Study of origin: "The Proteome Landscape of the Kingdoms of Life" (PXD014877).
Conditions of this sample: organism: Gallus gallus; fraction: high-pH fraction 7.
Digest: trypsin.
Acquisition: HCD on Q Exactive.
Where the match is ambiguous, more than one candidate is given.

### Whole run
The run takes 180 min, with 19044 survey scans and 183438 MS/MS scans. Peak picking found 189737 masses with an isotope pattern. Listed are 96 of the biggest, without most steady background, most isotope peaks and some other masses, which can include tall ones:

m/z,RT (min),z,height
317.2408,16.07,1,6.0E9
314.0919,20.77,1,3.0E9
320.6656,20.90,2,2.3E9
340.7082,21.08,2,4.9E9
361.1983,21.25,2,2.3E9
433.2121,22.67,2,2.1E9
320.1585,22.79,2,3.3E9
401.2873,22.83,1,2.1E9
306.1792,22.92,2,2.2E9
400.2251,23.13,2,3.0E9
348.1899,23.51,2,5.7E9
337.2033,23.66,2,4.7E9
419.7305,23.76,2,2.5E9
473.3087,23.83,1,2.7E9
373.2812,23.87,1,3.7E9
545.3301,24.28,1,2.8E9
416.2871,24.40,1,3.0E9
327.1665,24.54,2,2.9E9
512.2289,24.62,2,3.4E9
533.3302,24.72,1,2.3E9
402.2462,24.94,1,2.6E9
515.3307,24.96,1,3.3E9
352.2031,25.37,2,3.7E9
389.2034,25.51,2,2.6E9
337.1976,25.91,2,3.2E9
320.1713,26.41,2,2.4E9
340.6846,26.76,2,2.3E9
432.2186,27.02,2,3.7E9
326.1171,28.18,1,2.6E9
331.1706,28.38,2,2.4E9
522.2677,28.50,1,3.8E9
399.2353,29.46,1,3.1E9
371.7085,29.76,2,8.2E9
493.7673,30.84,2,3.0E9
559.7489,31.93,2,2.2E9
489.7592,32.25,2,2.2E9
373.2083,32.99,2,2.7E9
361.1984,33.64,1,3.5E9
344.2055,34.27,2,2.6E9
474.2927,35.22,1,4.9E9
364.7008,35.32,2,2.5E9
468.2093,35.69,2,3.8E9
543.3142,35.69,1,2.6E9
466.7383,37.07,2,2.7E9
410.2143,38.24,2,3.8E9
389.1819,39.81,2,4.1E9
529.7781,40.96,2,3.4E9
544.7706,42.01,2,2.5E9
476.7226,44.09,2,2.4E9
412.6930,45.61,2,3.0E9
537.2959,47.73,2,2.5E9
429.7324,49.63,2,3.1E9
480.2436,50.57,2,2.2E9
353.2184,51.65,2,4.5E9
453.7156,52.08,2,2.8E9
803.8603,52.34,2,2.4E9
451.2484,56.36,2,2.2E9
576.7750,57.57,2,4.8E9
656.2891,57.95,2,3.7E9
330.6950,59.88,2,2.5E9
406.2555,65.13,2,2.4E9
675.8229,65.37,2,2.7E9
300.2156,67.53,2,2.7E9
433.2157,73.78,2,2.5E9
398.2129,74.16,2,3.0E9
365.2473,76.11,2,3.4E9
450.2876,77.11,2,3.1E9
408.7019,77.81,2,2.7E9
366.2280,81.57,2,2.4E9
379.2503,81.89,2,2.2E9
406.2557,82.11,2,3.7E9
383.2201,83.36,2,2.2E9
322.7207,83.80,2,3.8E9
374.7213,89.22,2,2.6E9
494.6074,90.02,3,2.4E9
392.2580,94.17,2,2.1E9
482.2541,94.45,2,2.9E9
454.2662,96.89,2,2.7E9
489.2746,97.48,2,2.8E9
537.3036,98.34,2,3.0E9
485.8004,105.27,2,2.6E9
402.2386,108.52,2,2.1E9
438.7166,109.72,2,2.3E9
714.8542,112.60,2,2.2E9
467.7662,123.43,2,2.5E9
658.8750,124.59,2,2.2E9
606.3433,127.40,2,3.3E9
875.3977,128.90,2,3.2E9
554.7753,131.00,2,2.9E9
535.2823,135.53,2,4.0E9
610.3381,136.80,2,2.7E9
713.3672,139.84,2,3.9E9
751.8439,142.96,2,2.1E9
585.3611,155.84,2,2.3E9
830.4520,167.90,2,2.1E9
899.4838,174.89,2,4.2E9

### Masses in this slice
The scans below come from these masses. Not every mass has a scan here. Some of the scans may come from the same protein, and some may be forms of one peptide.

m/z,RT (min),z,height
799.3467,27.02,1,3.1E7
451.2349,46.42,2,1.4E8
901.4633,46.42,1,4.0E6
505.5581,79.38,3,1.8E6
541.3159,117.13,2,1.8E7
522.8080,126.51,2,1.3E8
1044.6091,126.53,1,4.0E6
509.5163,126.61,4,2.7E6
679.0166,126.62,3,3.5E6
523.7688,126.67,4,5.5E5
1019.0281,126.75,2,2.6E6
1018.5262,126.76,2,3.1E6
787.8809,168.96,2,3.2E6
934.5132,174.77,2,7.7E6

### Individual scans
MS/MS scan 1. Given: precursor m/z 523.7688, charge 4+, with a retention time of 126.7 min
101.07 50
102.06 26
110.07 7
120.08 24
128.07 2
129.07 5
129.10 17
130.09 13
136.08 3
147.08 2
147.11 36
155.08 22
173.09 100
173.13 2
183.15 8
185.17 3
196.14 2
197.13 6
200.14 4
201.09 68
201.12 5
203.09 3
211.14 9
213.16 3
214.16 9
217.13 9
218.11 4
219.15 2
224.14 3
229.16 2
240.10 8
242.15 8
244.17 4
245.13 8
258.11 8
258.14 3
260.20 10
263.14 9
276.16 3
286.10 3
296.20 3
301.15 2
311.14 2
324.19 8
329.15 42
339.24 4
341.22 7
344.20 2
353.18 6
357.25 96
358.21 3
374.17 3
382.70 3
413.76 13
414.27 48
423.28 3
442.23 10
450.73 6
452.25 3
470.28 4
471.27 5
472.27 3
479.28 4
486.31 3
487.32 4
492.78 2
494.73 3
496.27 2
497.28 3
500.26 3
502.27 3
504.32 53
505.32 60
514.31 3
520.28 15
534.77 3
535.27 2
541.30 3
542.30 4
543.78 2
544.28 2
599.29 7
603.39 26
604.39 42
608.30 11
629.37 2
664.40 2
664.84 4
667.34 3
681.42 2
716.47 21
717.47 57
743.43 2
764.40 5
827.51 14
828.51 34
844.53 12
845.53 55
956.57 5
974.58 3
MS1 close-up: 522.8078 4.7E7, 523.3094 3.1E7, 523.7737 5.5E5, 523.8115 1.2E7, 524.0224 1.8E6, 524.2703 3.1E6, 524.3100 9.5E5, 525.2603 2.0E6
Proposed peptides: {"NIHAAAH(cam)QVSELPFPFEK": "20%", "NIH(cam)AAAHQVSELPFPFEK": "15%", "another sequence or form": "65%"}
The site of the modification is ambiguous.
From: UTP14A small subunit processome component (UTP14A, A0A8V0YPS6), if the peptide is right
What each peak is (top candidate): imm Q = 101.07; imm E = 102.06; imm H = 110.07; imm F = 120.08; y1-H2O = 129.10; y1-NH3 = 130.09; y1 = 147.11; a2 = 200.14; b5-H2O^2+ = 245.13; y2-H2O = 258.14; y2 = 276.16; y6^2+ = 382.70; b8^2+ = 450.73; b9^2+ = 500.26; y4-H2O = 502.27; y4 = 520.28; b10-H2O^2+ = 534.77; b10-NH3^2+ = 535.27; b10^2+ = 543.78; b10^2+ M+1 = 544.28; b11-H2O^2+ = 599.29; b11^2+ = 608.30; b12^2+ = 664.84; y5 = 667.34; y6 = 764.40

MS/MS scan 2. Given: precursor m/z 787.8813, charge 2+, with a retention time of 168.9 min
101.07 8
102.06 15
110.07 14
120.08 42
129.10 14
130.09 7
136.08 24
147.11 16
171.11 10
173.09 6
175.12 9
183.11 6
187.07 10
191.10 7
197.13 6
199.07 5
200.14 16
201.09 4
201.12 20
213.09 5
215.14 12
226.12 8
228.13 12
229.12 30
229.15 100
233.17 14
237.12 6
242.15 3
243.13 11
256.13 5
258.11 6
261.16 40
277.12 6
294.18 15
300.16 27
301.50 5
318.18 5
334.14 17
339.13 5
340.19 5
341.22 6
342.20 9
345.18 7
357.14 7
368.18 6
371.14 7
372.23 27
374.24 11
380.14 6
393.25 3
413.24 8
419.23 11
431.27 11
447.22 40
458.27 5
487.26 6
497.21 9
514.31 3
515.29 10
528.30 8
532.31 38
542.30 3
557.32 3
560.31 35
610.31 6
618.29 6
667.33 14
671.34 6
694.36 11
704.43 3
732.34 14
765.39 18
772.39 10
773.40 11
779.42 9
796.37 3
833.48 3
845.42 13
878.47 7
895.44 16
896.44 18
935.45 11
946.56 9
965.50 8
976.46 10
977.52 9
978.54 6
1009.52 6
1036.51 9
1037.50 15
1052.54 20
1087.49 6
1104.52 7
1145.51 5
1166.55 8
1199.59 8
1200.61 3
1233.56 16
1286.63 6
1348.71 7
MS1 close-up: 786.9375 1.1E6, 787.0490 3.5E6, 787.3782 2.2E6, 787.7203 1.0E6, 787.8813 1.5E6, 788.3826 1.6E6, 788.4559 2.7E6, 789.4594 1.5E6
Proposed peptides: {"DLIEQMINMDPQK": "99%"}
From: Serine/threonine-protein kinase/endoribonuclease IRE1 (ERN1, A0A8V1AE45)
What each peak is: imm Q = 101.07; imm E = 102.06; y1-H2O = 129.10; y1-NH3 = 130.09; y1 = 147.11; a2 = 201.12; b2 = 229.12; b3 = 342.20; y3 = 372.23; y4 = 487.26; y5 = 618.29; y6 = 732.34; y7 = 845.42; y8 = 976.46; y9-NH3 = 1087.49; y9 = 1104.52; y10 = 1233.56
Apparently also in the isolation window: VMHELGVELNAETYTDYVFK/3 at m/z 786.71, with y2 = 294.18; b3 = 368.18; y3 = 393.25; b6 = 667.33; y6 = 772.39; b8 = 895.44; y7 = 935.45; y8 = 1036.51

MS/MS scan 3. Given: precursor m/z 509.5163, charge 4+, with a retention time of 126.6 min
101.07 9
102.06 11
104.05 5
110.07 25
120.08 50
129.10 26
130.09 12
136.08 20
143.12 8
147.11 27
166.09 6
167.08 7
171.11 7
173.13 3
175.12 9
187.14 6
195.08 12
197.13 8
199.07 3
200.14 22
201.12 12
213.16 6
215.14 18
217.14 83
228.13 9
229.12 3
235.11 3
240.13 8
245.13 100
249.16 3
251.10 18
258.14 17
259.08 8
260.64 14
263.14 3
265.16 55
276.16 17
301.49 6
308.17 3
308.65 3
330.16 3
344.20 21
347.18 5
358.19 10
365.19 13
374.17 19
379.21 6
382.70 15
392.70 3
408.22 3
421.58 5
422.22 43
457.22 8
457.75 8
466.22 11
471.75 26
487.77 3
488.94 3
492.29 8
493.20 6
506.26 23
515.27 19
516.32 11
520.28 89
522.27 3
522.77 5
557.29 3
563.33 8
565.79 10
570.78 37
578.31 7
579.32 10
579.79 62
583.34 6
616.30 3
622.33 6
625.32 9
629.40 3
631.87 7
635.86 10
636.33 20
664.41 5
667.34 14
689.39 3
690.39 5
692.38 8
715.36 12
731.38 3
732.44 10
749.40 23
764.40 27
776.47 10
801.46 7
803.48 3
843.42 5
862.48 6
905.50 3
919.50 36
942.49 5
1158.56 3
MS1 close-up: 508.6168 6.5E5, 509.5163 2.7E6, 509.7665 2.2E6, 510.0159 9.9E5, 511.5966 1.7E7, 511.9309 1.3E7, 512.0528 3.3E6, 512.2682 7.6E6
Proposed peptides: {"NIHAAAHQVSELPFPFEK": "99%"}
From: UTP14A small subunit processome component (UTP14A, A0A8V0YPS6)
What each peak is: imm Q = 101.07; imm E = 102.06; imm H = 110.07; imm F = 120.08; y1-H2O = 129.10; y1-NH3 = 130.09; y1 = 147.11; a2 = 200.14; b2 = 228.13; b5-H2O^2+ = 245.13; y2-H2O = 258.14; y4^2+ = 260.64; y2 = 276.16; int. SEL = 330.16; b3-H2O = 347.18; b7^2+ = 358.19; b3 = 365.19; int. PFE = 374.17; y6^2+ = 382.70; b8^2+ = 422.22; b9^2+ = 471.75; b10-H2O^2+ = 506.26; b10^2+ = 515.27; y4 = 520.28; b11-H2O^2+ = 570.78; b6 = 578.31; b11^2+ = 579.79; b12^2+ = 636.33; y5 = 667.34; b7 = 715.36; y6 = 764.40; b8 = 843.42; b9 = 942.49; b11 = 1158.56

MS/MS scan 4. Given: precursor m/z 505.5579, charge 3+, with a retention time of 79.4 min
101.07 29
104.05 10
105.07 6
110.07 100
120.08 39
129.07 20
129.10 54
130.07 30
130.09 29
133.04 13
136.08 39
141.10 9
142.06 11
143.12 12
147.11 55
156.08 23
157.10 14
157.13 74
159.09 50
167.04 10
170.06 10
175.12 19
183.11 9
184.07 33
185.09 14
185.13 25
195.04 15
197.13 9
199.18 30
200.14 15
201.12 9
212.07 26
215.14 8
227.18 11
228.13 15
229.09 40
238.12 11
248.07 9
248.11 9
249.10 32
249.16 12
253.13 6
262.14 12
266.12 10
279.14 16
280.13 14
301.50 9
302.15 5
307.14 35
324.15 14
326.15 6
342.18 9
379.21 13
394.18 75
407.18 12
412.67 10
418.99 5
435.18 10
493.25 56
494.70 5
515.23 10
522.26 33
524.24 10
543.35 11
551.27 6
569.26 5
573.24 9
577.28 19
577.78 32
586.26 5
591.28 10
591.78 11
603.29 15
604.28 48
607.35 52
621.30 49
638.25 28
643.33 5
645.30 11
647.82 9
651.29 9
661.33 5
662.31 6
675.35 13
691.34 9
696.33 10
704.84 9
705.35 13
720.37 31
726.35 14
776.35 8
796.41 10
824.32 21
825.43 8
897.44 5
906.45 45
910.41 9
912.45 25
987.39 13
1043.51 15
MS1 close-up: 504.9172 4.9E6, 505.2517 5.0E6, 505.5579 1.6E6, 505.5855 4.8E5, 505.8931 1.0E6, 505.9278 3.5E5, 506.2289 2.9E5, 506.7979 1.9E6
Proposed peptides: {"AGNTALYWAC(cam)HGGH": "80%", "another sequence or form": "20%"}
From: Osteoclast-stimulating factor 1 (OSTF1, Q5ZJJ9), if the peptide is right
What each peak is: a2 = 101.07; imm H = 110.07; b2 = 129.07; imm C(cam) = 133.04; imm Y = 136.08; y1 = 156.08; imm W = 159.09; b4-H2O = 326.15; y4 = 407.18; y7^2+ = 412.67; y10^2+ = 586.26; y6 = 638.25; b7 = 691.34; y7 = 824.32; y8 = 987.39

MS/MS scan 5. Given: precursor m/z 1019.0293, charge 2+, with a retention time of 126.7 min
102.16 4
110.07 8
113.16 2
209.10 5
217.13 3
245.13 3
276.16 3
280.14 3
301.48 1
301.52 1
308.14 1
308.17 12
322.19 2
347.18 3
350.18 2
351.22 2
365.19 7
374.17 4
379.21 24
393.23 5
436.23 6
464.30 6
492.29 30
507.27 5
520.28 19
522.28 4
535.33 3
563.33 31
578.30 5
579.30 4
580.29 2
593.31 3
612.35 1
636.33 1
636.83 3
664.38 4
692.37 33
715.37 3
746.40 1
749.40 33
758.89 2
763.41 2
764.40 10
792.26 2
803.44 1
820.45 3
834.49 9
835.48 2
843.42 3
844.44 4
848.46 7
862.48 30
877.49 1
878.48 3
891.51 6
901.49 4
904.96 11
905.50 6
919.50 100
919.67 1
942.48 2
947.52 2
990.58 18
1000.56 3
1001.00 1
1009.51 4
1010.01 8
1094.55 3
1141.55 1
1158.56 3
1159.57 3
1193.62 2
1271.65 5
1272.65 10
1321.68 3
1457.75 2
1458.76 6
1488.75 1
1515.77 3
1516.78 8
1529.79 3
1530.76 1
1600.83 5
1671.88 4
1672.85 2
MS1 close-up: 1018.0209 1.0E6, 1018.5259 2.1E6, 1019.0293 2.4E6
Proposed peptides: {"NIHAAAHQVSELPFPFEK as its M+2 isotope": "99%"}
From: UTP14A small subunit processome component (UTP14A, A0A8V0YPS6)
What each peak is: imm H = 110.07; y2 = 276.16; int. HAA = 280.14; int. IHA = 322.19; b3-H2O = 347.18; b3 = 365.19; int. PFE = 374.17; int. IHAA = 393.23; b4 = 436.23; b5 = 507.27; y4 = 520.28; b6 = 578.30; b12^2+ = 636.33; b12^2+ M+1 = 636.83; b7 = 715.37; b14-H2O^2+ = 749.40; y6 = 764.40; b8 = 843.42; y7 = 877.49; b9 = 942.48; precursor-NH3^2+ = 1009.51; precursor-NH3^2+ M+1 = 1010.01; b11-NH3 = 1141.55; b11 = 1158.56; b11 M+1 = 1159.57; b12 = 1271.65; b12 M+1 = 1272.65; y12 = 1457.75; y12 M+1 = 1458.76; b14 = 1515.77; b14 M+1 = 1516.78

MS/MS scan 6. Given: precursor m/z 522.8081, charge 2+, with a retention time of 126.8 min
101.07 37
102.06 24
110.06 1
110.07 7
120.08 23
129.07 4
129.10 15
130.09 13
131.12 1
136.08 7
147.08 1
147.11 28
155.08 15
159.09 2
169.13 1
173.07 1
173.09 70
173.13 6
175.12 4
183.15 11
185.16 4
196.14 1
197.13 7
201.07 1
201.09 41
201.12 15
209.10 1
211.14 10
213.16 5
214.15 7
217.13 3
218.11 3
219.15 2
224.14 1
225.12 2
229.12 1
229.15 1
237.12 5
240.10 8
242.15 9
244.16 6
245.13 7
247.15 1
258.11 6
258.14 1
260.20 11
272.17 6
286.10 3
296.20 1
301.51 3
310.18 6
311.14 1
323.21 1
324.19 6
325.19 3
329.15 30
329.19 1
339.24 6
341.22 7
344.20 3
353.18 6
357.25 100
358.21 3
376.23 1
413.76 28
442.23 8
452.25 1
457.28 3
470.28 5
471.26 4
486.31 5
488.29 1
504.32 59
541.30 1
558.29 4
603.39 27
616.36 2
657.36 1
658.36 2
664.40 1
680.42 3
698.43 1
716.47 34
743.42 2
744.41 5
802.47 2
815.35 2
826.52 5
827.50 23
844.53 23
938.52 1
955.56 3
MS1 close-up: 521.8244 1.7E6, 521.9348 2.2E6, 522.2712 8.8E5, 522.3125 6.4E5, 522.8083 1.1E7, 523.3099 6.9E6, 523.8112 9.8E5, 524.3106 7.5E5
Proposed peptides: {"AEQLVFPLK": "99%"}
From: UTP14A small subunit processome component (UTP14A, A0A8V0YPS6)
What each peak is: imm Q = 101.07; imm E = 102.06; imm F = 120.08; y1-H2O = 129.10; y1-NH3 = 130.09; y1 = 147.11; a2 = 173.09; int. PL-CO = 183.15; int. LV-CO = 185.16; b2 = 201.09; int. PL = 211.14; int. LV = 213.16; int. QL-CO = 214.15; int. FP-CO = 217.13; int. VF-CO = 219.15; int. EQ-H2O = 240.10; int. QL = 242.15; int. FP = 245.13; int. VF = 247.15; int. EQ = 258.11; y2 = 260.20; b3-H2O = 311.14; b3 = 329.15; y3-H2O = 339.24; int. QLV = 341.22; int. VFP = 344.20; y3 = 357.25; int. FPL = 358.21; b4 = 442.23; int. LVFP = 457.28; y4-H2O = 486.31; int. QLVF = 488.29; y4 = 504.32; b5 = 541.30; y5 = 603.39; y6 = 716.47; y7-NH3 = 827.50; y7 = 844.53; y8-H2O = 955.56

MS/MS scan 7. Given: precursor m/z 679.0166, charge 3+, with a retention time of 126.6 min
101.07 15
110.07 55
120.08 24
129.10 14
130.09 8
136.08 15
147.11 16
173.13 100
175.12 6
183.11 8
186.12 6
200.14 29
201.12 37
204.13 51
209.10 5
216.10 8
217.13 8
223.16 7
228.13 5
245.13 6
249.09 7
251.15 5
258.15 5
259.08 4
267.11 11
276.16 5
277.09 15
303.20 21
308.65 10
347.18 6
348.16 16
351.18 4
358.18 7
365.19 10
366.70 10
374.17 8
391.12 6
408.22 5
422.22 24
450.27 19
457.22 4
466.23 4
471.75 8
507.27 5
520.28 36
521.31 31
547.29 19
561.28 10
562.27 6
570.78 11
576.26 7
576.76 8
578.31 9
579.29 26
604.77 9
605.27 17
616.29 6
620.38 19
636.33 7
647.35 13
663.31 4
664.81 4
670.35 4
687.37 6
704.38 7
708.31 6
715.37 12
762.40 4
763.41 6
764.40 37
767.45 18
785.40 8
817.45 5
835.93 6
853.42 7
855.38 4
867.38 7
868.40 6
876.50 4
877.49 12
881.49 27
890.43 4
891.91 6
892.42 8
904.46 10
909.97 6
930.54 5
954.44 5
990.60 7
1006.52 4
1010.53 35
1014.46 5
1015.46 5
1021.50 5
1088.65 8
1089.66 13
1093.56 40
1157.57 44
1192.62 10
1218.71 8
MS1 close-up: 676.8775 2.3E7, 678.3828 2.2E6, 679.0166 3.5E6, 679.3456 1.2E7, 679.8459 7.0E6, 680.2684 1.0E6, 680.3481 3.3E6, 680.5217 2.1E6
Same neutral mass as scan 3, in a different charge state and at about the same time. The peaks in common include that scan's b7^2+, b8^2+, b9^2+, b12^2+, y1, y2, y4 and y6.
Proposed peptides: {"NIHAAAHQVSELPFPFEK": "99%"}
From: UTP14A small subunit processome component (UTP14A, A0A8V0YPS6)
What each peak is: imm Q = 101.07; imm H = 110.07; imm F = 120.08; y1-H2O = 129.10; y1-NH3 = 130.09; y1 = 147.11; a2 = 200.14; b2 = 228.13; b5-H2O^2+ = 245.13; y2-H2O = 258.15; y2 = 276.16; b3-H2O = 347.18; int. HAAA = 351.18; b7^2+ = 358.18; b3 = 365.19; int. PFE = 374.17; b8^2+ = 422.22; b9^2+ = 471.75; b5 = 507.27; y4 = 520.28; y9^2+ = 547.29; b6-NH3 = 561.28; b11-H2O^2+ = 570.78; b6 = 578.31; b12^2+ = 636.33; a7 = 687.37; b7 = 715.37; y6 = 764.40; y15^2+ = 835.93; y7 = 877.49; y16^2+ = 904.46; y8 = 1006.52; y9 = 1093.56; y10 = 1192.62
Apparently also in the isolation window: TVM(ox)ENFVAFVGK/2 at m/z 679.34, with b2 = 201.12; y2 = 204.13; y3 = 303.20; b3 = 348.16; y4 = 450.27; y5 = 521.31; y6 = 620.38; y7 = 767.45; y8 = 881.49; y9 = 1010.53; y10 = 1157.57

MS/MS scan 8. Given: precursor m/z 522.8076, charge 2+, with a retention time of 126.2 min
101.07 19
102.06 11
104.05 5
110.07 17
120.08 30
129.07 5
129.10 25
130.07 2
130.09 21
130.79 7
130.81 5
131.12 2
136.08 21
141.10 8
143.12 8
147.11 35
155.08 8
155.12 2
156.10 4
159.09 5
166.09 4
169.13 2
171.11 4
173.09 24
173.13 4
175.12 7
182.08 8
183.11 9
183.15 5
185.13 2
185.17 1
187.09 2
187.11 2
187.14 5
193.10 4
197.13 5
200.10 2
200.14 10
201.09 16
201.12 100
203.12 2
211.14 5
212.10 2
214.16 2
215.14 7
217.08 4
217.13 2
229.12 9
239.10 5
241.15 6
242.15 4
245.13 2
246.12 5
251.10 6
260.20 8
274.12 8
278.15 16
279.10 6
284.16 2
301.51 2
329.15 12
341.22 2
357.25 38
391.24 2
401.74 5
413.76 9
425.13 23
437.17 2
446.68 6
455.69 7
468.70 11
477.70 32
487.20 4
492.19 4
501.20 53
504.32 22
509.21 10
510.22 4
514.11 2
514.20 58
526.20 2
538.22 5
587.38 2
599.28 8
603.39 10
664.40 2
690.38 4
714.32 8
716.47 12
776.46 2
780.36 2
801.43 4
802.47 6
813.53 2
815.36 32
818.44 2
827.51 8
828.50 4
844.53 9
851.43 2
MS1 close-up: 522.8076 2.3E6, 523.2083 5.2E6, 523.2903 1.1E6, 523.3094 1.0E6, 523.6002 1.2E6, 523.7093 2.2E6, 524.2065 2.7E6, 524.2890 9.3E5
The same precursor as scan 6. Recurring here: that scan's b3, y1, y2, y3, y4, y5, y6 and y7.
Proposed peptides: {"AEQLVFPLK": "99%"}
From: UTP14A small subunit processome component (UTP14A, A0A8V0YPS6)
What each peak is: imm Q = 101.07; imm E = 102.06; imm F = 120.08; y1-H2O = 129.10; y1-NH3 = 130.09; y1 = 147.11; a2 = 173.09; b2 = 201.09; y2 = 260.20; b3 = 329.15; int. QLV = 341.22; y3 = 357.25; y4 = 504.32; y5 = 603.39; y6 = 716.47; y7-NH3 = 827.51; y7 = 844.53

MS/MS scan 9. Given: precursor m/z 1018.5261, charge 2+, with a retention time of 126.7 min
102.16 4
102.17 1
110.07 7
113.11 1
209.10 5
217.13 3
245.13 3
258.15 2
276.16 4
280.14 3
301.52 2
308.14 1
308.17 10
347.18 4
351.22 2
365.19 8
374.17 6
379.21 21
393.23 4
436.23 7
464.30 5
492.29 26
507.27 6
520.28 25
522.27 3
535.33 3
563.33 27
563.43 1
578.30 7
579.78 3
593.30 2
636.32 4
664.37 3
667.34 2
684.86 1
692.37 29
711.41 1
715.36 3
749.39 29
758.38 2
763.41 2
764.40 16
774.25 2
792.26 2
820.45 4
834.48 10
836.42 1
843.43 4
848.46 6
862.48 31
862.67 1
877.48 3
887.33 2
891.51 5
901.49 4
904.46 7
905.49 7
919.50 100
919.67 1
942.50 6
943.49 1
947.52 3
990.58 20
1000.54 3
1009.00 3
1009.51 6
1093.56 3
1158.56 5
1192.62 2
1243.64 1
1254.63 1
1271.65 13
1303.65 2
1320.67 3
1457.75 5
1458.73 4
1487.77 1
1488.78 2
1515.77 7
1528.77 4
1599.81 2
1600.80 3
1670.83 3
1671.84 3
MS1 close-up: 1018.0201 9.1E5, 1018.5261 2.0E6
Proposed peptides: {"NIHAAAHQVSELPFPFEK as its M+1 isotope": "99%"}
From: UTP14A small subunit processome component (UTP14A, A0A8V0YPS6)
What each peak is: imm H = 110.07; y2-H2O = 258.15; y2 = 276.16; int. HAA = 280.14; b3-H2O = 347.18; b3 = 365.19; int. PFE = 374.17; int. IHAA = 393.23; b4 = 436.23; b5 = 507.27; y4 = 520.28; b6 = 578.30; b11^2+ = 579.78; b12^2+ = 636.32; y5 = 667.34; b13^2+ = 684.86; b7 = 715.36; b14^2+ = 758.38; y6 = 764.40; b8 = 843.43; y7 = 877.48; y16^2+ = 904.46; b9 = 942.50; precursor-NH3^2+ = 1009.51; y9 = 1093.56; b11 = 1158.56; y10 = 1192.62; b12-NH3 = 1254.63; b12 = 1271.65; y11-NH3 = 1303.65; y11 = 1320.67; y12 = 1457.75; a14 = 1487.77; a14 M+1 = 1488.78; b14 = 1515.77; y13 = 1528.77; y14 = 1599.81

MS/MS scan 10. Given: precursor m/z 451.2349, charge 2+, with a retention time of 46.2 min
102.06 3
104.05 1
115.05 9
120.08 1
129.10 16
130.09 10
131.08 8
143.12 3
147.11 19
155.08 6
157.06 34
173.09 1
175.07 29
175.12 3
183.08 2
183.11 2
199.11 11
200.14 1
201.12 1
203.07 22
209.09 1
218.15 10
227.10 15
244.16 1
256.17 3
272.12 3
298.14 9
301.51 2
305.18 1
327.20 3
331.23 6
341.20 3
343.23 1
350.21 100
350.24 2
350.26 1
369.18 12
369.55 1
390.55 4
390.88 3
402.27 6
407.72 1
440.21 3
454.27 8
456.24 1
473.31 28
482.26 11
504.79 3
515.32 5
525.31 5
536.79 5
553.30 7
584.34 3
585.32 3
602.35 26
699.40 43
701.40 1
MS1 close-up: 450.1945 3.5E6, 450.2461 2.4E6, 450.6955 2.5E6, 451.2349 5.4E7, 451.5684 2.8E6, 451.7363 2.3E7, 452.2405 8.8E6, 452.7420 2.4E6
Proposed peptides: {"SDPEAALAK": "99%"}
From: UTP14A small subunit processome component (UTP14A, A0A8V0YPS6)
What each peak is: imm E = 102.06; y1-H2O = 129.10; y1-NH3 = 130.09; y1 = 147.11; a2 = 175.07; int. PE-CO = 199.11; y2-H2O = 200.14; y2-NH3 = 201.12; b2 = 203.07; int. PE-H2O = 209.09; y2 = 218.15; int. PE = 227.10; int. AAL = 256.17; a3 = 272.12; int. PEA = 298.14; int. AALA = 327.20; y3 = 331.23; y7^2+ = 350.21; int. PEAA = 369.18; y4 = 402.27; y8^2+ = 407.72; y5 = 473.31; int. PEAAL = 482.26; int. PEAALA = 553.30; y6-H2O = 584.34; y6-NH3 = 585.32; y6 = 602.35; y7 = 699.40

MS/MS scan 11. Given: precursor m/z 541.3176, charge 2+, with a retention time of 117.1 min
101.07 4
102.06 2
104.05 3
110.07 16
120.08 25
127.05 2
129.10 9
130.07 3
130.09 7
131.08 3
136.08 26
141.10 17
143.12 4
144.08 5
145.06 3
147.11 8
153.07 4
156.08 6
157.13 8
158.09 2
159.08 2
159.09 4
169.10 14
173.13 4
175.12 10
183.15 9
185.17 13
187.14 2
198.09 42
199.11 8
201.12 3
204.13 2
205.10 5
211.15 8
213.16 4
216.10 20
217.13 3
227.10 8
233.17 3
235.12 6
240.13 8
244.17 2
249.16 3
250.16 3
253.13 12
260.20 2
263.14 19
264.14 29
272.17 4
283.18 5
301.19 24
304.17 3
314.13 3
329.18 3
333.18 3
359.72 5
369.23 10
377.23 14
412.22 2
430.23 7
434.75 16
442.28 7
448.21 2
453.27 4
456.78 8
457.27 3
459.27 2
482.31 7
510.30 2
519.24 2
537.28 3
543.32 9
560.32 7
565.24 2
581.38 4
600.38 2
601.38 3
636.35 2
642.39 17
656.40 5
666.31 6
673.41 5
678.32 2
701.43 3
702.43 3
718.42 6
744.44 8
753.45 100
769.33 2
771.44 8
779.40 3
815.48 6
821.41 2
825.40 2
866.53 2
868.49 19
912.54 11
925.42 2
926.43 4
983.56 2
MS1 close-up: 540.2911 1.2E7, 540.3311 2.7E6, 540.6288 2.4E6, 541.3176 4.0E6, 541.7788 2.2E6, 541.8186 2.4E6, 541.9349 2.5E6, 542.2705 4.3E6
Proposed peptides: {"GSAIPLLEGPK": "99%"}
From: Serine/threonine-protein kinase/endoribonuclease IRE1 (ERN1, A0A8V1AE45)
What each peak is: imm E = 102.06; b2-H2O = 127.05; y1-H2O = 129.10; y1-NH3 = 130.09; b2 = 145.06; y1 = 147.11; b3-H2O = 198.09; b3 = 216.10; y2 = 244.17; y3-H2O = 283.18; y3 = 301.19; b4 = 329.18; y7^2+ = 377.23; y4-H2O = 412.22; y4 = 430.23; int. PLLE = 453.27; int. PLLEG = 510.30; y5 = 543.32; y6 = 656.40; y7 = 753.45; y8 = 866.53

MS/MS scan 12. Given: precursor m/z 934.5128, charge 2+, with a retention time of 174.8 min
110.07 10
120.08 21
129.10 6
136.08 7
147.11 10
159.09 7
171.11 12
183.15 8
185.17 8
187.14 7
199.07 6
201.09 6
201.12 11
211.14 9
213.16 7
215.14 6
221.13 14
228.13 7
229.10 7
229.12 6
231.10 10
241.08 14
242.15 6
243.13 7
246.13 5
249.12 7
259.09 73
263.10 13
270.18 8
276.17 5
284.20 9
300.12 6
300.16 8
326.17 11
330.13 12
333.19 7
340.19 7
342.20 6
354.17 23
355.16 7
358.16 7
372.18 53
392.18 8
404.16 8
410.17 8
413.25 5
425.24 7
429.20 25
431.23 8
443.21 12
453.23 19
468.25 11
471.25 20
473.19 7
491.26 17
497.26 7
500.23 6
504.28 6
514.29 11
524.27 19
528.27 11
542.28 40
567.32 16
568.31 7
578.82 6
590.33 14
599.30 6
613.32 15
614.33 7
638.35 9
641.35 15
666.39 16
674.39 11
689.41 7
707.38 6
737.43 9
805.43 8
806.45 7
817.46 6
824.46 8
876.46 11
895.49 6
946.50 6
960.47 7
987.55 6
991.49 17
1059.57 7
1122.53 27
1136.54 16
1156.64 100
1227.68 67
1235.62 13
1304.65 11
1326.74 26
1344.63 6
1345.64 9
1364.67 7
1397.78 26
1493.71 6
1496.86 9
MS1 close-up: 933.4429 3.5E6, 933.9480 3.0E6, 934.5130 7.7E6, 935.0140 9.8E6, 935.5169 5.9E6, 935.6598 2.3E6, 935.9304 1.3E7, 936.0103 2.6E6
Proposed peptides: {"EEIVAVAPLEQVVSAWK": "99%"}
From: UTP14A small subunit processome component (UTP14A, A0A8V0YPS6)
What each peak is: y1-H2O = 129.10; y1 = 147.11; imm W = 159.09; int. VA = 171.11; int. PL-CO = 183.15; int. IV-CO = 185.17; int. PL = 211.14; int. IV = 213.16; int. EI-CO = 215.14; int. QV = 228.13; a2 = 231.10; b2-H2O = 241.08; int. AVA = 242.15; int. EI = 243.13; b2 = 259.09; int. VAV = 270.18; int. IVA = 284.20; y2 = 333.19; int. PLE = 340.19; int. EIV = 342.20; b3-H2O = 354.17; b3 = 372.18; b4-H2O = 453.23; int. PLEQ = 468.25; b4 = 471.25; y4 = 491.26; b5-H2O = 524.27; b5 = 542.28; int. PLEQV = 567.32; y10^2+ = 578.82; y5 = 590.33; y11^2+ = 614.33; b6 = 641.35; int. PLEQVV = 666.39; y6 = 689.41; y7 = 817.46; y8 = 946.50; y10 = 1156.64; y11 = 1227.68; y12 = 1326.74; y13 = 1397.78; y14 = 1496.86

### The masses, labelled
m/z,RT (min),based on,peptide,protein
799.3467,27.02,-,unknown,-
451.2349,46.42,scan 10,SDPEAALAK,UTP14A
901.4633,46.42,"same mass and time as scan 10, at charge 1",SDPEAALAK,UTP14A
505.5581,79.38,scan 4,AGNTALYWAC(cam)HGGH (uncertain),"OSTF1, if the peptide is right"
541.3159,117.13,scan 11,GSAIPLLEGPK,ERN1
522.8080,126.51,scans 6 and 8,AEQLVFPLK,UTP14A
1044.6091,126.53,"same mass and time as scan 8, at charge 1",AEQLVFPLK,UTP14A
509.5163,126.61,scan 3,NIHAAAHQVSELPFPFEK,UTP14A
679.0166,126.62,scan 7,NIHAAAHQVSELPFPFEK,UTP14A
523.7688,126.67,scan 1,NIHAAAH(cam)QVSELPFPFEK (only a guess),"UTP14A, if the peptide is right"
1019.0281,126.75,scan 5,NIHAAAHQVSELPFPFEK as its M+2 isotope,UTP14A
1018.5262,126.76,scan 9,NIHAAAHQVSELPFPFEK as its M+1 isotope,UTP14A
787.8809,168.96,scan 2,DLIEQMINMDPQK,ERN1
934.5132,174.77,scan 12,EEIVAVAPLEQVVSAWK,UTP14A

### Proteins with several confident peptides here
- Scans 2 and 11: 2 peptides of Serine/threonine-protein kinase/endoribonuclease IRE1 (ERN1, A0A8V1AE45). These scans cover residues 306-316 and 795-807 of its 963 residues.
- Scans 3, 5, 6, 7, 8, 9, 10 and 12: 4 peptides of UTP14A small subunit processome component (UTP14A, A0A8V0YPS6). These scans cover residues 169-194, 289-297 and 686-703 of its 783 residues. Scan 1 may belong here too.